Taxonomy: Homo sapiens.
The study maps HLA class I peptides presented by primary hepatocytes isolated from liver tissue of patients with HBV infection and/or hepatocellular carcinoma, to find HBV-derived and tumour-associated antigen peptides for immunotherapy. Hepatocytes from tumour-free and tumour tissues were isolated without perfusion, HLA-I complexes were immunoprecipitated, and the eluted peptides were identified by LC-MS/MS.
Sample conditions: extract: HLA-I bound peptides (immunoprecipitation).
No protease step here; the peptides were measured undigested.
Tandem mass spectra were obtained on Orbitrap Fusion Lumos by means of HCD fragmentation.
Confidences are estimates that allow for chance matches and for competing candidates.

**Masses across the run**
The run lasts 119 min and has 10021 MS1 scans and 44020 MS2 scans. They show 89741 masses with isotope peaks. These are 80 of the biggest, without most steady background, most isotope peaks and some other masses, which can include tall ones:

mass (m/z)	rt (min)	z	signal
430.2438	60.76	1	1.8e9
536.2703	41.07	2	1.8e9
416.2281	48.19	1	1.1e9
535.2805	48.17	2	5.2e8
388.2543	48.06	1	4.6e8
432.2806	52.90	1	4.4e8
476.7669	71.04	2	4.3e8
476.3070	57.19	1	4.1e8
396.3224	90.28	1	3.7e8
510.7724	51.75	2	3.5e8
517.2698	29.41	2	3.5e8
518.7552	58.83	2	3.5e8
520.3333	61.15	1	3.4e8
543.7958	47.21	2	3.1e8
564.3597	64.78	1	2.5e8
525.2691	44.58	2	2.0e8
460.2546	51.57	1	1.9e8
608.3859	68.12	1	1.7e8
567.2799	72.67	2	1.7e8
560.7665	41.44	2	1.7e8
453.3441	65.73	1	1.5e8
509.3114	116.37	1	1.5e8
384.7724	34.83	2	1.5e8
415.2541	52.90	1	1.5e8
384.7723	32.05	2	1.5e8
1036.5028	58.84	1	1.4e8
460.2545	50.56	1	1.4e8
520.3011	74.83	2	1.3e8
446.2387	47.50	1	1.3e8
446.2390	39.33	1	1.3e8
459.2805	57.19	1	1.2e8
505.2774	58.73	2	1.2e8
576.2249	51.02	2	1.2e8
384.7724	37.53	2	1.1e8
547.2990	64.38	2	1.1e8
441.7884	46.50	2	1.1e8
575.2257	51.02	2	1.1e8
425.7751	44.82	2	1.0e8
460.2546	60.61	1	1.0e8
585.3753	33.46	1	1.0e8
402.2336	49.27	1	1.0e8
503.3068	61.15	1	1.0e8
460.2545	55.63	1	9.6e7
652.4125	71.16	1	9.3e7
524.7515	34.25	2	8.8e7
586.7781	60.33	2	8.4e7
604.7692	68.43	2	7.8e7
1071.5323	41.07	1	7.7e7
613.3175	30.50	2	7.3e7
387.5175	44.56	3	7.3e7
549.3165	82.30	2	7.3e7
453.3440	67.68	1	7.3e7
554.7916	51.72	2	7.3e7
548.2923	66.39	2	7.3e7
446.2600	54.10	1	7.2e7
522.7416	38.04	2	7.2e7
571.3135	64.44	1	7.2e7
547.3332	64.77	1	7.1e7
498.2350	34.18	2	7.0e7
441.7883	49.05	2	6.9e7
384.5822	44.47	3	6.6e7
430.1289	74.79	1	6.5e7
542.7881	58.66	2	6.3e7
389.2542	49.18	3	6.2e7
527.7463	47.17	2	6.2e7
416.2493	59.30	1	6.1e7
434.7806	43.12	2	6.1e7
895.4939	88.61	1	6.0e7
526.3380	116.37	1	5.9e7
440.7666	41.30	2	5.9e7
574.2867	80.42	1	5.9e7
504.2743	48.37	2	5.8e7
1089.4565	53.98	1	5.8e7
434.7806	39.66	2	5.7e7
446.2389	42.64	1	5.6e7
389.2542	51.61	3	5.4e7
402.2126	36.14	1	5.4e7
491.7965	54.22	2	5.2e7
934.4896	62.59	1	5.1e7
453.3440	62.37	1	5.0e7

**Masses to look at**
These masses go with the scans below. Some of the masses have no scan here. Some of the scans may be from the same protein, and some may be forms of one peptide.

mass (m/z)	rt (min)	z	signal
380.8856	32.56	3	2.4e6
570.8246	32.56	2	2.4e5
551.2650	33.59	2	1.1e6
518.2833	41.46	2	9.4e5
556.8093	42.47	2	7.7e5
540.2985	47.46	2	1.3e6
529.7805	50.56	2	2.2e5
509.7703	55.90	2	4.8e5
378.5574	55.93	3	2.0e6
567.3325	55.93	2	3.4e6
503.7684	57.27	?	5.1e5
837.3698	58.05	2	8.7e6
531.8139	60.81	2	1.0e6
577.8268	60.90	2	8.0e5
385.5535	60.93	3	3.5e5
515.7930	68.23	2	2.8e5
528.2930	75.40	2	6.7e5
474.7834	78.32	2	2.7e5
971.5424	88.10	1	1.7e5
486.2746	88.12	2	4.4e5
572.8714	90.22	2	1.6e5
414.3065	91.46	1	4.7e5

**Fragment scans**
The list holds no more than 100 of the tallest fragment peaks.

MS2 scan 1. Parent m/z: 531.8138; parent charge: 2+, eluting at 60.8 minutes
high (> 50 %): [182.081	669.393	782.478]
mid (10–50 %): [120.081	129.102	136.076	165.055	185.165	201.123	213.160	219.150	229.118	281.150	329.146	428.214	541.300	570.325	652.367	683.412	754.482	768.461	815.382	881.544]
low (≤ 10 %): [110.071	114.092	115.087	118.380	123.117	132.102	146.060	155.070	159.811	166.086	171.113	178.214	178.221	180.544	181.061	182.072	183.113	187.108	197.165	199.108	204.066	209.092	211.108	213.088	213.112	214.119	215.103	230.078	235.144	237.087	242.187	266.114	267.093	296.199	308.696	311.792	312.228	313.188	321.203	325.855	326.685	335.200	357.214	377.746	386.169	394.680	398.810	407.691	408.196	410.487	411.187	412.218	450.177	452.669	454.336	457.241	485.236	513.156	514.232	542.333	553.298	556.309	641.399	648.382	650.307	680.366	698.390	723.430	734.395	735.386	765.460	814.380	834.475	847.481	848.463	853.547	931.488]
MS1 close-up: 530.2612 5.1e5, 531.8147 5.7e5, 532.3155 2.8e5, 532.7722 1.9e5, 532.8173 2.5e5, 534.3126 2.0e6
Peak identities: 182.081 [y1 +Y] | 281.150 [y2 +V] | 242.187 [b2 +IK] | 357.214 [b3 +D] | 570.325 [b5 +NV] | 669.393 [b6 +V] | 335.200 [b6^2] | 782.478 [b7 +I] | 881.544 [b8 +V] | 553.298 [b5-NH3] | 652.367 [b6-NH3] | 326.685 [b6-NH3^2] | 542.333 [a5] | 641.399 [a6] | 754.482 [a7] | 853.547 [a8] | 185.165 [internal VI-CO] | 213.160 [internal VI] | 214.119 [internal NV] | 230.078 [internal DN] | 312.228 [internal VVI] | 313.188 [internal NVV] | 329.146 [internal DNV] | 428.214 [internal DNVV] | 457.241 [internal KDNV] | 136.076 [imm Y]
Candidate: IKDNVVIVY
Reliability: confident

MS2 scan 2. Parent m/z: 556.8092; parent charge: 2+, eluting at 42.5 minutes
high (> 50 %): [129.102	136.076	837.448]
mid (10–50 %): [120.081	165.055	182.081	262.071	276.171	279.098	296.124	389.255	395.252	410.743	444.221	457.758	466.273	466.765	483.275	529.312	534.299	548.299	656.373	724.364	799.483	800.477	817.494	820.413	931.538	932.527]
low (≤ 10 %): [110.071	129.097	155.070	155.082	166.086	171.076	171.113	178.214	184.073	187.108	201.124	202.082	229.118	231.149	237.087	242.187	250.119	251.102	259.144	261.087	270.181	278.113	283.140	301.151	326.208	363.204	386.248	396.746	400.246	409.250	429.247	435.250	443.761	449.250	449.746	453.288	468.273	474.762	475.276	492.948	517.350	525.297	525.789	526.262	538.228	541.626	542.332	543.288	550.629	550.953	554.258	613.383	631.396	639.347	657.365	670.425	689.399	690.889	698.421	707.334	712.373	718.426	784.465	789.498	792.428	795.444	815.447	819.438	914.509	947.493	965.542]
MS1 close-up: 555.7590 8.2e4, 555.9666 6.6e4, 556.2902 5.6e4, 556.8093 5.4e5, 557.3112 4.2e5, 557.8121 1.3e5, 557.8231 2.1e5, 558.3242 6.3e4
Peak identities: 182.081 [y1 +Y] | 296.124 [y2 +N] | 724.364 [y6] | 837.448 [y7 +I] | 965.542 [y8 +K] | 483.275 [y8^2] | 276.171 [b2 +FK] | 389.255 [b3 +I] | 517.350 [b4 +K] | 631.396 [b5 +N] | 718.426 [b6 +S] | 817.494 [b7 +V] | 409.250 [b7^2] | 931.538 [b8 +N] | 466.273 [b8^2] | 278.113 [y2-H2O] | 279.098 [y2-NH3] | 707.334 [y6-NH3] | 819.438 [y7-H2O] | 820.413 [y7-NH3] | 474.762 [y8-NH3^2] | 259.144 [b2-NH3] | 613.383 [b5-H2O] | 799.483 [b7-H2O] | 400.246 [b7-H2O^2] | 914.509 [b8-NH3] | 457.758 [b8-NH3^2] | 789.498 [a7] | 548.299 [parent-NH3^2] | 184.073 [internal NS-H2O] | 187.108 [internal SV] | 202.082 [internal NS] | 242.187 [internal KI] | 283.140 [internal NSV-H2O] | 301.151 [internal NSV] | 429.247 [internal KNSV] | 120.081 [imm F] | 136.076 [imm Y]
Candidate: FKIKNSVNY
Reliability: confident

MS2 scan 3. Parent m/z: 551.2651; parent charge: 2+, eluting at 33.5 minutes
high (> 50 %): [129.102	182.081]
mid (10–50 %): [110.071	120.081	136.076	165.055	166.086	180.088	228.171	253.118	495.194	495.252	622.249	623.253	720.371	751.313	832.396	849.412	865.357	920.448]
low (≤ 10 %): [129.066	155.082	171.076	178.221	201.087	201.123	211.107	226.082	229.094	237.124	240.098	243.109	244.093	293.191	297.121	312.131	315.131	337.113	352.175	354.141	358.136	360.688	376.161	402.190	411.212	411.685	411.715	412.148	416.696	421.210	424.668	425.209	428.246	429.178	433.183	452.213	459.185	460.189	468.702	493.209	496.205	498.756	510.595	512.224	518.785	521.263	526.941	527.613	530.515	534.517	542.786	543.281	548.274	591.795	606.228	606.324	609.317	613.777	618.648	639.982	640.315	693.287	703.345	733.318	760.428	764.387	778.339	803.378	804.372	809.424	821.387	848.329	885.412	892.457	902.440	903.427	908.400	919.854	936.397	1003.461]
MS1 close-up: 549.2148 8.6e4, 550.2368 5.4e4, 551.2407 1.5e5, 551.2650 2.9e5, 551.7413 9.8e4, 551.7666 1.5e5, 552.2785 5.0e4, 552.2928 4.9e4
Peak identities: 182.081 [y1 +Y] | 253.118 [y2 +A] | 496.205 [y4 +NE] | 228.171 [b2 +VK] | 606.324 [b5 +YTN] | 720.371 [b6 +N] | 360.688 [b6^2] | 849.412 [b7 +E] | 425.209 [b7^2] | 920.448 [b8 +A] | 693.287 [y6-H2O] | 703.345 [b6-NH3] | 352.175 [b6-NH3^2] | 416.696 [b7-NH3^2] | 902.440 [b8-H2O] | 903.427 [b8-NH3] | 452.213 [b8-NH3^2] | 892.457 [a8] | 297.121 [internal NEA-H2O] | 315.131 [internal NEA] | 358.136 [internal NNE] | 459.185 [internal TNNE] | 136.076 [imm Y]
Candidate: VKYTNNEAY
Reliability: fairly confident

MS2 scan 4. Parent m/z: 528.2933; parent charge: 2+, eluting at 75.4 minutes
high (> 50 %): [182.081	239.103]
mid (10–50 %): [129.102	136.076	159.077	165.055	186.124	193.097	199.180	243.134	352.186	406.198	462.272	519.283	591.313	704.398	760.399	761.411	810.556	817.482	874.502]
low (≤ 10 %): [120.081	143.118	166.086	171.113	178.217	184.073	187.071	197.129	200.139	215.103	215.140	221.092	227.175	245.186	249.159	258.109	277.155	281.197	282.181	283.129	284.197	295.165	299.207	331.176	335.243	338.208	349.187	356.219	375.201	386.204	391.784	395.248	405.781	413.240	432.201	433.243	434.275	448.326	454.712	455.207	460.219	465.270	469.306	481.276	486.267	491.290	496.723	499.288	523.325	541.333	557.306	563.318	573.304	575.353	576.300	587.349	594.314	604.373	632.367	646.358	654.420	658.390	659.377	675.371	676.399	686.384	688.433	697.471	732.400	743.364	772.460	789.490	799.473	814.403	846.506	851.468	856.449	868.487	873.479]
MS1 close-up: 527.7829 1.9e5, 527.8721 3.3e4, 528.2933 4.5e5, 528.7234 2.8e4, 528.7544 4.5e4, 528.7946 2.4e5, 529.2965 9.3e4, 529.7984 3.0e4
Peak identities: 182.081 [y1 +Y] | 239.103 [y2 +G] | 352.186 [y3 +L] | 465.270 [y4 +L] | 594.314 [y5 +E] | 186.124 [b2 +GK] | 349.187 [b3 +Y] | 462.272 [b4 +L] | 591.313 [b5 +E] | 704.398 [b6 +L] | 817.482 [b7 +L] | 874.502 [b8 +G] | 221.092 [y2-H2O] | 576.300 [y5-H2O] | 331.176 [b3-H2O] | 573.304 [b5-H2O] | 686.384 [b6-H2O] | 799.473 [b7-H2O] | 434.275 [a4] | 563.318 [a5] | 676.399 [a6] | 789.490 [a7] | 846.506 [a8] | 519.283 [parent-H2O^2] | 143.118 [internal LG-CO] | 171.113 [internal LG] | 199.180 [internal LL-CO] | 215.140 [internal LE-CO] | 227.175 [internal LL] | 243.134 [internal LE] | 249.159 [internal YL-CO] | 277.155 [internal YL] | 284.197 [internal LLG] | 338.208 [internal LEL-H2O] | 356.219 [internal LEL] | 406.198 [internal YLE] | 413.240 [internal ELLG] | 136.076 [imm Y]
Candidate: GKYLELLGY
Reliability: confident

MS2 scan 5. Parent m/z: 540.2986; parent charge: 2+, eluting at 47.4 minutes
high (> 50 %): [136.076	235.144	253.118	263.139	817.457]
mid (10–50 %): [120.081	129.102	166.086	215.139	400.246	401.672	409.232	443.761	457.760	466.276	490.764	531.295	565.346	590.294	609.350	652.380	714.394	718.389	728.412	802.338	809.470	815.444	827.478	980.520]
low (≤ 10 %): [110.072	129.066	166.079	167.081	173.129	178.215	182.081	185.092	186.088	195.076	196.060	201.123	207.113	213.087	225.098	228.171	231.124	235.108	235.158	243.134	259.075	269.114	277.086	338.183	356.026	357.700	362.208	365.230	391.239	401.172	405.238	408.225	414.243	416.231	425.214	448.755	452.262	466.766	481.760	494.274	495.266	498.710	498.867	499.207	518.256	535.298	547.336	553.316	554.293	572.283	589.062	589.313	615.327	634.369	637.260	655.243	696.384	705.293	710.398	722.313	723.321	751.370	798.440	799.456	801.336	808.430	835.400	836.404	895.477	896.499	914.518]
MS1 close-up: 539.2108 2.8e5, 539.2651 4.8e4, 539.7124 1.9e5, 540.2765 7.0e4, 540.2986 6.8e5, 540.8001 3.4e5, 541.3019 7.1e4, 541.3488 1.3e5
Peak identities: 166.086 [y1 +F] | 253.118 [y2 +S] | 590.294 [y5 +HSI] | 718.389 [y6 +K] | 817.457 [y7 +V] | 409.232 [y7^2] | 980.520 [y8 +Y] | 490.764 [y8^2] | 263.139 [b2 +VY] | 362.208 [b3 +V] | 714.394 [b6 +KHS] | 357.700 [b6^2] | 827.478 [b7 +I] | 414.243 [b7^2] | 914.518 [b8 +S] | 457.760 [b8^2] | 235.108 [y2-H2O] | 572.283 [y5-H2O] | 481.760 [y8-H2O^2] | 609.350 [b5-H2O] | 696.384 [b6-H2O] | 809.470 [b7-H2O] | 405.238 [b7-H2O^2] | 896.499 [b8-H2O] | 448.755 [b8-H2O^2] | 235.144 [a2] | 531.295 [parent-H2O^2] | 173.129 [internal SI-CO] | 201.123 [internal SI] | 225.098 [internal HS] | 228.171 [internal VK] | 338.183 [internal HSI] | 365.230 [internal VKH] | 425.214 [internal HSIS] | 452.262 [internal VKHS] | 466.276 [internal KHSI] | 110.072 [imm H] | 120.081 [imm F] | 136.076 [imm Y]
Candidate: VYVKHSISF
Reliability: confident

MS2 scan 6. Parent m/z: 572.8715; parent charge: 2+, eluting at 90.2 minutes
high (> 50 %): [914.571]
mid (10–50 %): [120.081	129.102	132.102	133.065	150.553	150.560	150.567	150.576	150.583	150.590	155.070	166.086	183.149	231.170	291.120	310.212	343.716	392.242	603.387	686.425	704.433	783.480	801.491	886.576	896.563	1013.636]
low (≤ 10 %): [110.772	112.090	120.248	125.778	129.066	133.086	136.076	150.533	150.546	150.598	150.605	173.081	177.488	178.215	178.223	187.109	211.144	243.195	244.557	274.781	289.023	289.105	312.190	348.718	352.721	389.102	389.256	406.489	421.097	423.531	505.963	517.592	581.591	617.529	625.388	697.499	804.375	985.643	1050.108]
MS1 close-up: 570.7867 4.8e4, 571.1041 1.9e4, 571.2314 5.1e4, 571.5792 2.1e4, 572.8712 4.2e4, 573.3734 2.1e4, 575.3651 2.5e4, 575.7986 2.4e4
Peak identities: 132.102 [y1 +L] | 231.170 [y2 +V] | 389.256 [b3 +KFL] | 603.387 [b5 +TI] | 704.433 [b6 +T] | 352.721 [b6^2] | 801.491 [b7 +P] | 914.571 [b8 +I] | 1013.636 [b9 +V] | 686.425 [b6-H2O] | 343.716 [b6-H2O^2] | 783.480 [b7-H2O] | 392.242 [b7-H2O^2] | 896.563 [b8-H2O] | 886.576 [a8] | 985.643 [a9] | 183.149 [internal PI-CO] | 211.144 [internal PI] | 310.212 [internal PIV] | 312.190 [internal ITP] | 120.081 [imm F]
Candidate: KFLTITPIVL
Reliability: confident

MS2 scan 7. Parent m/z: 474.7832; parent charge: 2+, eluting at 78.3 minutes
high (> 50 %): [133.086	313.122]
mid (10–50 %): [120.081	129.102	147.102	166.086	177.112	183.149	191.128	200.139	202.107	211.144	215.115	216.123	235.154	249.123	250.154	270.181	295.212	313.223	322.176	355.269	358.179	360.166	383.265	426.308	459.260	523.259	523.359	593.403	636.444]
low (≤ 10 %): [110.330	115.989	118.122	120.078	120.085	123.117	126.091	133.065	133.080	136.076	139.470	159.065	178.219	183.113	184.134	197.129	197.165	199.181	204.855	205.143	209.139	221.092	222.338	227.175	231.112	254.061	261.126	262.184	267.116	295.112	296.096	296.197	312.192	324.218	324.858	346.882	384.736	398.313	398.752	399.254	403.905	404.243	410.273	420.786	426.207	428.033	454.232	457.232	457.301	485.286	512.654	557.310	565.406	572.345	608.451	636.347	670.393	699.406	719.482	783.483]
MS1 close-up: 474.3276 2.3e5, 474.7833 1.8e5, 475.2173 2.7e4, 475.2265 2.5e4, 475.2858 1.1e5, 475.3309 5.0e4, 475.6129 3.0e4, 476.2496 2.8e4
Peak identities: 166.086 [y1 +F] | 313.122 [y2 +M(ox)] | 426.207 [y3 +I] | 523.259 [y4 +P] | 636.347 [y5 +L] | 200.139 [b2 +AK] | 313.223 [b3 +I] | 426.308 [b4 +L] | 523.359 [b5 +P] | 262.184 [b5^2] | 636.444 [b6 +I] | 783.483 [b7 +M(ox)] | 249.123 [y2-CH4SO] | 295.112 [y2-H2O] | 459.260 [y4-CH4SO] | 572.345 [y5-CH4SO] | 183.113 [b2-NH3] | 295.212 [b3-H2O] | 296.197 [b3-NH3] | 205.143 [b4-NH3^2] | 719.482 [b7-CH4SO] | 398.313 [a4] | 608.451 [a6] | 355.269 [internal KIL] | 358.179 [internal PIM(ox)] | 120.081 [imm F]
Candidate: AKILPIM(ox)F
Reliability: confident

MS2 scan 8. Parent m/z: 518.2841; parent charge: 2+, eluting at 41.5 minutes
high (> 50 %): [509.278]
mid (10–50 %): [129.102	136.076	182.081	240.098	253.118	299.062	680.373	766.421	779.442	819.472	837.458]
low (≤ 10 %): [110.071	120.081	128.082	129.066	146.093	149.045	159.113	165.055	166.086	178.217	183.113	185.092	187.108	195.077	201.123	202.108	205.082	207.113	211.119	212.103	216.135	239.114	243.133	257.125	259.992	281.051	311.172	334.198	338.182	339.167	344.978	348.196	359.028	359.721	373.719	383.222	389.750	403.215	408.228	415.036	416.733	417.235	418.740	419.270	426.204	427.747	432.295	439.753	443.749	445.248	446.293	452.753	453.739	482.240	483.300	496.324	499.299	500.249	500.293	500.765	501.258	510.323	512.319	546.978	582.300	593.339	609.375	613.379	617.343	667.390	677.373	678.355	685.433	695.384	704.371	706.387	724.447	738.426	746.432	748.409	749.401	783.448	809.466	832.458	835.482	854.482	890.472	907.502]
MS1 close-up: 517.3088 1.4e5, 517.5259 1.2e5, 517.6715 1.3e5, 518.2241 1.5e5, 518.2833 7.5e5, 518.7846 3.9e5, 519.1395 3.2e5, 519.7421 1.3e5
Peak identities: 182.081 [y1 +Y] | 253.118 [y2 +A] | 593.339 [y5 +RIA] | 680.373 [y6 +S] | 779.442 [y7 +V] | 907.502 [y8 +Q] | 257.125 [b2 +QQ] | 783.448 [b7] | 854.482 [b8 +A] | 427.747 [b8^2] | 890.472 [y8-NH3] | 445.248 [y8-H2O^2] | 239.114 [b2-H2O] | 240.098 [b2-NH3] | 338.182 [b3-H2O] | 339.167 [b3-NH3] | 582.300 [b5-NH3] | 695.384 [b6-NH3] | 348.196 [b6-NH3^2] | 766.421 [b7-NH3] | 383.222 [b7-H2O^2] | 837.458 [b8-NH3] | 418.740 [b8-H2O^2] | 509.278 [parent-H2O^2] | 159.113 [internal VS-CO] | 187.108 [internal VS] | 136.076 [imm Y]
Candidate: QQVSRIAAY
Reliability: confident

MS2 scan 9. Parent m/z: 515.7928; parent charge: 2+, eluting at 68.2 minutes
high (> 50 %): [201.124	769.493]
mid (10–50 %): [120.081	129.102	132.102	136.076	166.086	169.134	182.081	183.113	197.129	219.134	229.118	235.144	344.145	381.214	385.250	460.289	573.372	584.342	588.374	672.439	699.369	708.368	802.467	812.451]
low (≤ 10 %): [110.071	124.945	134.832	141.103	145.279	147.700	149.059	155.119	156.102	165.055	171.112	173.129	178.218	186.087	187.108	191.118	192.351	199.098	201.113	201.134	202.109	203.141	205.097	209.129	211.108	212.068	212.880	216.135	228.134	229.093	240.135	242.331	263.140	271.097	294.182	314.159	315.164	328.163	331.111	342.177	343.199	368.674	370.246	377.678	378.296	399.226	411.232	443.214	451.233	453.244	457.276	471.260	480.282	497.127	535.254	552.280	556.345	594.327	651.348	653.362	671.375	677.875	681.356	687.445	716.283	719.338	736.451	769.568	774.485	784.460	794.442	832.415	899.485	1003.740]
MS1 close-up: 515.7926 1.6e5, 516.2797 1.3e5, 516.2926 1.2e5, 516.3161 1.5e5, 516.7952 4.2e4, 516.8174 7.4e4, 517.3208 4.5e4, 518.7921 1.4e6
Peak identities: 132.102 [y1 +L] | 219.134 [y2 +S] | 588.374 [y5 +KQI] | 687.445 [y6 +V] | 802.467 [y7 +D] | 229.118 [b2 +DL] | 344.145 [b3 +D] | 443.214 [b4 +V] | 699.369 [b6 +KQ] | 812.451 [b7 +I] | 899.485 [b8 +S] | 784.460 [y7-H2O] | 211.108 [b2-H2O] | 681.356 [b6-H2O] | 794.442 [b7-H2O] | 201.124 [a2] | 671.375 [a6] | 343.199 [internal DVK] | 370.246 [internal KQI] | 457.276 [internal KQIS] | 471.260 [internal DVKQ]
Candidate: DLDVKQISL
Reliability: confident

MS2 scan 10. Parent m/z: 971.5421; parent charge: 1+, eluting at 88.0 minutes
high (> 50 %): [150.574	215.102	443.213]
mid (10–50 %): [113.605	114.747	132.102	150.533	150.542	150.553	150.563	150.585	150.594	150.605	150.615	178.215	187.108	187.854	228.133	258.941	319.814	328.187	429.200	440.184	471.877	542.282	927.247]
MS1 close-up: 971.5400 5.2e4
Peak identities: 132.102 [y1 +L] | 215.102 [b2 +DV] | 328.187 [b3 +I] | 443.213 [b4 +D] | 542.282 [b5 +V] | 187.108 [a2]
Candidate: DVIDVVQAL
Reliability: fairly confident

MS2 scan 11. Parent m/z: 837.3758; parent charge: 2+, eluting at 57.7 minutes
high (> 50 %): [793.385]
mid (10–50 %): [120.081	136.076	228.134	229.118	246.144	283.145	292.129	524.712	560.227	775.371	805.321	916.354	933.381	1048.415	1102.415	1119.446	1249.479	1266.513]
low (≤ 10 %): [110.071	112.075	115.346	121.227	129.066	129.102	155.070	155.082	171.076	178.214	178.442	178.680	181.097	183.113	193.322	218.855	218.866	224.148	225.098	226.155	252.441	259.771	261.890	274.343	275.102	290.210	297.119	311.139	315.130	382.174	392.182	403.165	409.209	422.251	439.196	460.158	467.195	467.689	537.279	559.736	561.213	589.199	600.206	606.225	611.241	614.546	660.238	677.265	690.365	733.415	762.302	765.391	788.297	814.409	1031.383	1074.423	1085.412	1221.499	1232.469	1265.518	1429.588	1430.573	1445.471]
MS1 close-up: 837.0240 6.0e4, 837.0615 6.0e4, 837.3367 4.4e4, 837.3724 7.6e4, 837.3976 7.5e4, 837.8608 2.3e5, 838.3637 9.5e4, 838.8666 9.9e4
Peak identities: -
Candidate: no peptide assigned

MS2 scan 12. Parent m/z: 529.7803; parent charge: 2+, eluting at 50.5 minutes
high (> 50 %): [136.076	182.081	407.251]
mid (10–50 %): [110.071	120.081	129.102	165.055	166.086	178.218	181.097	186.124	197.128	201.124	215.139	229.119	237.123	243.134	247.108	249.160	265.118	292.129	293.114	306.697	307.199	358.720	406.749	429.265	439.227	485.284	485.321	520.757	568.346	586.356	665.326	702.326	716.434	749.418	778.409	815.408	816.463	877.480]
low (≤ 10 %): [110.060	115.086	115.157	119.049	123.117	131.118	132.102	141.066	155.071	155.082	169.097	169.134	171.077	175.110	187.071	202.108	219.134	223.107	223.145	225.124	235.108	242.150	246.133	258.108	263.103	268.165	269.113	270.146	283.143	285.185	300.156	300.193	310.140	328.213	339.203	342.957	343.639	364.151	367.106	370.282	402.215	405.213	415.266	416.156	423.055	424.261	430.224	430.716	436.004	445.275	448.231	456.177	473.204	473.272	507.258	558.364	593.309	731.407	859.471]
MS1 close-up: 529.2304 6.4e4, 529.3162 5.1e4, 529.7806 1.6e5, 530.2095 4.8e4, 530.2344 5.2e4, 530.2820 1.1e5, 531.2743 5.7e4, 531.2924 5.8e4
Peak identities: 182.081 [y1 +Y] | 310.140 [y2 +Q] | 473.204 [y3 +Y] | 186.124 [b2 +GK] | 473.272 [b5 +TSV] | 586.356 [b6 +L] | 749.418 [b7 +Y] | 877.480 [b8 +Q] | 292.129 [y2-H2O] | 293.114 [y2-NH3] | 456.177 [y3-NH3] | 169.097 [b2-NH3] | 270.146 [b3-NH3] | 568.346 [b6-H2O] | 731.407 [b7-H2O] | 859.471 [b8-H2O] | 445.275 [a5] | 558.364 [a6] | 300.193 [internal SVL] | 405.213 [internal LYQ] | 136.076 [imm Y]
Candidate: GKTSVLYQY
Reliability: confident

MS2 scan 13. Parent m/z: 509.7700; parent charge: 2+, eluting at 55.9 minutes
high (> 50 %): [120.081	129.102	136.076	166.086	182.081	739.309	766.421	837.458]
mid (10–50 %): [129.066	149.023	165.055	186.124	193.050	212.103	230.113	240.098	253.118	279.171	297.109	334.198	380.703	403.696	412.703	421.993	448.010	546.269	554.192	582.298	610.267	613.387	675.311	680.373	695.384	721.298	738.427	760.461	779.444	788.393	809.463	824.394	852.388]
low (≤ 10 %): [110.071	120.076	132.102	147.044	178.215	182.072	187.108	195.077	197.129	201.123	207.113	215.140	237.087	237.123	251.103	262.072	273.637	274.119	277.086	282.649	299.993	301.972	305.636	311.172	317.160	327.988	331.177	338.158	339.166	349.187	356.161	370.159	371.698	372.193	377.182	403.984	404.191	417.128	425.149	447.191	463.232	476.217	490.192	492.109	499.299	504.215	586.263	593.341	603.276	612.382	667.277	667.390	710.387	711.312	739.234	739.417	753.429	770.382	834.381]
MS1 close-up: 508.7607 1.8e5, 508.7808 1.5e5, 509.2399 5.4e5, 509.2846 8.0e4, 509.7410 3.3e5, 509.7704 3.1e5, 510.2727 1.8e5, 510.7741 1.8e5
Compared with scan 8, this peptide measures about 17.03 Da lighter. Recurring here: that scan's y1, y2, y5, y6 and y7. Shifted by that mass: scan 8's b2 to 240.098, b7 to 766.421, b8 to 837.458.
Peak identities: 182.081 [y1 +Y] | 253.118 [y2 +A] | 593.341 [y5 +RIA] | 680.373 [y6 +S] | 779.444 [y7 +V] | 240.098 [b2 +(pyro)-QQ] | 339.166 [b3 +V] | 582.298 [b5 +SR] | 695.384 [b6 +I] | 766.421 [b7 +A] | 837.458 [b8 +A] | 282.649 [b5-H2O^2] | 212.103 [a2] | 311.172 [a3] | 667.390 [a6] | 738.427 [a7] | 809.463 [a8] | 136.076 [imm Y]
Candidate: (pyro)-QQVSRIAAY
Reliability: confident
Another precursor seems to contribute: GKYGGM(ox)ELF (2+), giving 166.086 [y1] | 186.124 [b2] | 279.171 [y2] | 349.187 [b3] | 463.232 [b5] | 610.267 [b6] | 739.309 [b7] | 852.388 [b8]

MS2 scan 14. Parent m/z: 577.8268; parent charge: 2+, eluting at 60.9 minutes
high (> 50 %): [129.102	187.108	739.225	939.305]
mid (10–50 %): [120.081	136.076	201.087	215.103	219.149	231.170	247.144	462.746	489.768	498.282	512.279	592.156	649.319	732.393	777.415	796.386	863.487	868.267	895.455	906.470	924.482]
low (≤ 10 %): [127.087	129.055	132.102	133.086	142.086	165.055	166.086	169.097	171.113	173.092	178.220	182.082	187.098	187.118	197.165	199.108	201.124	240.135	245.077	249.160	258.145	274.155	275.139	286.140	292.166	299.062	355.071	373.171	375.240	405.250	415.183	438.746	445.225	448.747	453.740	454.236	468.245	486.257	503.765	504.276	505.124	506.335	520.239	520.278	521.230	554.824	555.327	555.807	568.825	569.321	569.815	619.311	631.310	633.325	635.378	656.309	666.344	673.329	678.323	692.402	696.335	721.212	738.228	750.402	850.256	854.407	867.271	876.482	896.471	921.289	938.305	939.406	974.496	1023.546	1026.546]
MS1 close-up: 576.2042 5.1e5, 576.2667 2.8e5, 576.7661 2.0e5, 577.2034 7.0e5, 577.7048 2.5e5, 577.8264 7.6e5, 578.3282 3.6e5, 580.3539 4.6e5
Peak identities: 132.102 [y1 +L] | 1026.546 [y8] | 258.145 [b2 +KE] | 373.171 [b3 +D] | 520.239 [b4 +F] | 633.325 [b5 +L] | 732.393 [b6 +V] | 895.455 [b7 +Y] | 1023.546 [b8 +K] | 512.279 [b8^2] | 240.135 [b2-H2O] | 503.765 [b8-NH3^2] | 568.825 [parent-H2O^2] | 120.081 [imm F] | 136.076 [imm Y]
Candidate: KEDFLVYKL
Reliability: fairly confident
Another precursor seems to contribute: KYLKDFEIV (2+), giving 231.170 [y2] | 292.166 [b2] | 405.250 [b3] | 750.402 [y6] | 863.487 [y7] | 924.482 [b7]

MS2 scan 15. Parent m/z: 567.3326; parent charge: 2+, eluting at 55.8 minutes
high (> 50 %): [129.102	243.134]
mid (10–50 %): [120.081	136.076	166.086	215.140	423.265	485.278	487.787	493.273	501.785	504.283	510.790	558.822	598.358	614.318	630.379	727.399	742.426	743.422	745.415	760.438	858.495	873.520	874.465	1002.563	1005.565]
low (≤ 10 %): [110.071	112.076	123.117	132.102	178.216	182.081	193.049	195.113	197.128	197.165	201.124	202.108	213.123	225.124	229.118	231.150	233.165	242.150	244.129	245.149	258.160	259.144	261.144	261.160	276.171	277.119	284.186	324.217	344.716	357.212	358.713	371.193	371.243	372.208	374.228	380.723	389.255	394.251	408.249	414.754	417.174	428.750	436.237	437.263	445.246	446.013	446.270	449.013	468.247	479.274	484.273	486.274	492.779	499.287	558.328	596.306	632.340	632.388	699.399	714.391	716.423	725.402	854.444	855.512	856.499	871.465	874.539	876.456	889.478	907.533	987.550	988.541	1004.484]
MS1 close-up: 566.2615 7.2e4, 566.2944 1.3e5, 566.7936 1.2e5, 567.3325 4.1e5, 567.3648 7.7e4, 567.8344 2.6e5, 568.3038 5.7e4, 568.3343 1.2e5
Peak identities: 132.102 [y1 +L] | 261.144 [y2 +E] | 374.228 [y3 +L] | 630.379 [y5 +KQ] | 745.415 [y6 +D] | 858.495 [y7 +I] | 1005.565 [y8 +F] | 276.171 [b2 +KF] | 389.255 [b3 +I] | 504.283 [b4 +D] | 760.438 [b6 +KQ] | 380.723 [b6^2] | 873.520 [b7 +L] | 437.263 [b7^2] | 1002.563 [b8 +E] | 501.785 [b8^2] | 243.134 [y2-H2O] | 484.273 [y4-H2O] | 727.399 [y6-H2O] | 987.550 [y8-H2O] | 988.541 [y8-NH3] | 258.160 [b2-H2O] | 259.144 [b2-NH3] | 371.243 [b3-H2O] | 486.274 [b4-H2O] | 244.129 [b4-NH3^2] | 742.426 [b6-H2O] | 372.208 [b6-NH3^2] | 855.512 [b7-H2O] | 856.499 [b7-NH3] | 428.750 [b7-NH3^2] | 492.779 [b8-H2O^2] | 493.273 [b8-NH3^2] | 558.328 [parent-H2O^2] | 558.822 [parent-NH3^2] | 201.124 [internal ID-CO] | 229.118 [internal ID] | 233.165 [internal FI-CO] | 242.150 [internal QL] | 261.160 [internal FI] | 357.212 [internal IDK] | 371.193 [internal QLE] | 499.287 [internal KQLE] | 120.081 [imm F]
Candidate: KFIDKQLEL
Reliability: confident

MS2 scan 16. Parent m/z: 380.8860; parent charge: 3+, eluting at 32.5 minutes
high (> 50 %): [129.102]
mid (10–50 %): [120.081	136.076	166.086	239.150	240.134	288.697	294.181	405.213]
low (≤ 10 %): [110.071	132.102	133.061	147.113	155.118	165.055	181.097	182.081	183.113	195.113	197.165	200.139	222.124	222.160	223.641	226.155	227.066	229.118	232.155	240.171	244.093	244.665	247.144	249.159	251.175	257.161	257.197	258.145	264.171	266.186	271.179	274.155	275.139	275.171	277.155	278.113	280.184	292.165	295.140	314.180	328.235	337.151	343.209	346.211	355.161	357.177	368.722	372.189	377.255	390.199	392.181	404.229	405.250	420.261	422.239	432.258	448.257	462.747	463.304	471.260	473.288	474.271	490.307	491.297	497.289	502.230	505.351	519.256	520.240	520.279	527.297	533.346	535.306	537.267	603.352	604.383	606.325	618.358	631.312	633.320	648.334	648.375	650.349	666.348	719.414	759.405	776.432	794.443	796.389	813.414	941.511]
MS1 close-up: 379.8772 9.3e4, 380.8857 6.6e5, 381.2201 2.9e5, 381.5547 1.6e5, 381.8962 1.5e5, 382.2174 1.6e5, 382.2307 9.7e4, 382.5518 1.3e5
Peak identities: 166.086 [y1 +F] | 294.181 [y2 +K] | 422.239 [y3 +Q] | 537.267 [y4 +D] | 650.349 [y5 +I] | 813.414 [y6 +Y] | 941.511 [y7 +K] | 471.260 [y7^2] | 535.306 [y8^2 +K] | 200.139 [b2 +AK] | 328.235 [b3 +K] | 491.297 [b4 +Y] | 604.383 [b5 +I] | 719.414 [b6 +D] | 277.155 [y2-NH3] | 404.229 [y3-H2O] | 405.213 [y3-NH3] | 519.256 [y4-H2O] | 520.240 [y4-NH3] | 633.320 [y5-NH3] | 796.389 [y6-NH3] | 462.747 [y7-NH3^2] | 183.113 [b2-NH3] | 473.288 [b4-H2O] | 474.271 [b4-NH3] | 463.304 [a4] | 357.177 [internal IDQ] | 372.189 [internal DQK] | 392.181 [internal YID] | 405.250 [internal KYI] | 420.261 [internal KKY] | 520.279 [internal KYID] | 533.346 [internal KKYI] | 120.081 [imm F] | 136.076 [imm Y]
Candidate: AKKYIDQKF
Reliability: confident

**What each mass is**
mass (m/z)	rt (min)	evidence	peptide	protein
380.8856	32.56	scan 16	AKKYIDQKF	PPP2R5C (or a close relative)
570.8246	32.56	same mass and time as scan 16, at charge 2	AKKYIDQKF	PPP2R5C (or a close relative)
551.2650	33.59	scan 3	VKYTNNEAY	AP3M1 (or a close relative)
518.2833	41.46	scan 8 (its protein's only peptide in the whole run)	QQVSRIAAY	LAMTOR1 (rests on one peptide)
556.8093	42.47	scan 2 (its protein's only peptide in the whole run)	FKIKNSVNY	ACER3 (rests on one peptide)
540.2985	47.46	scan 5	VYVKHSISF	AP3M1
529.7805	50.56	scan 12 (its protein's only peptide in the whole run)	GKTSVLYQY	RAB27A (rests on one peptide)
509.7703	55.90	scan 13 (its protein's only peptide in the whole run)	(pyro)-QQVSRIAAY	LAMTOR1 (rests on one peptide)
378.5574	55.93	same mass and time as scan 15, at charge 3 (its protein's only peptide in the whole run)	KFIDKQLEL	MFN2 (rests on one peptide)
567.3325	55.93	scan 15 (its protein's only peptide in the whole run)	KFIDKQLEL	MFN2 (rests on one peptide)
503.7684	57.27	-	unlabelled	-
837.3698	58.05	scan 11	unlabelled	-
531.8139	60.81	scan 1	IKDNVVIVY	AP3M1
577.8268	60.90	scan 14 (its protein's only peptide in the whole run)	KEDFLVYKL	GOLIM4 (rests on one peptide)
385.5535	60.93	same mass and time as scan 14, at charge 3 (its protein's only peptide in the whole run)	KEDFLVYKL	GOLIM4 (rests on one peptide)
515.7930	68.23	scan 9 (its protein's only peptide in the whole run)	DLDVKQISL	ARHGEF40 (rests on one peptide)
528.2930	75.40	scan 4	GKYLELLGY	SEC31A
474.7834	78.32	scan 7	AKILPIM(ox)F	PPP2R5C
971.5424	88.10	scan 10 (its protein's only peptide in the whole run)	DVIDVVQAL	DNAAF9 (rests on one peptide)
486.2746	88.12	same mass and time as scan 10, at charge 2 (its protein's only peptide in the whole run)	DVIDVVQAL	DNAAF9 (rests on one peptide)
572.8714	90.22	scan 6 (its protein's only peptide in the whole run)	KFLTITPIVL	ORMDL3 (rests on one peptide)
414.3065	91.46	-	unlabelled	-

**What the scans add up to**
- Scans 1, 3 and 5: 3 peptides of AP-3 complex subunit mu-1 (AP3M1, Q9Y2T2). These scans cover residues 102-110, 172-180 and 274-282 of its 418 residues. 1 of the peptides could also come from a close relative.
- Scans 7 and 16: 2 peptides of Serine/threonine-protein phosphatase 2A 56 kDa regulatory subunit gamma isoform (PPP2R5C, Q13362). These scans cover residues 155-163 and 364-371 of its 524 residues. 1 of the peptides could also come from a close relative.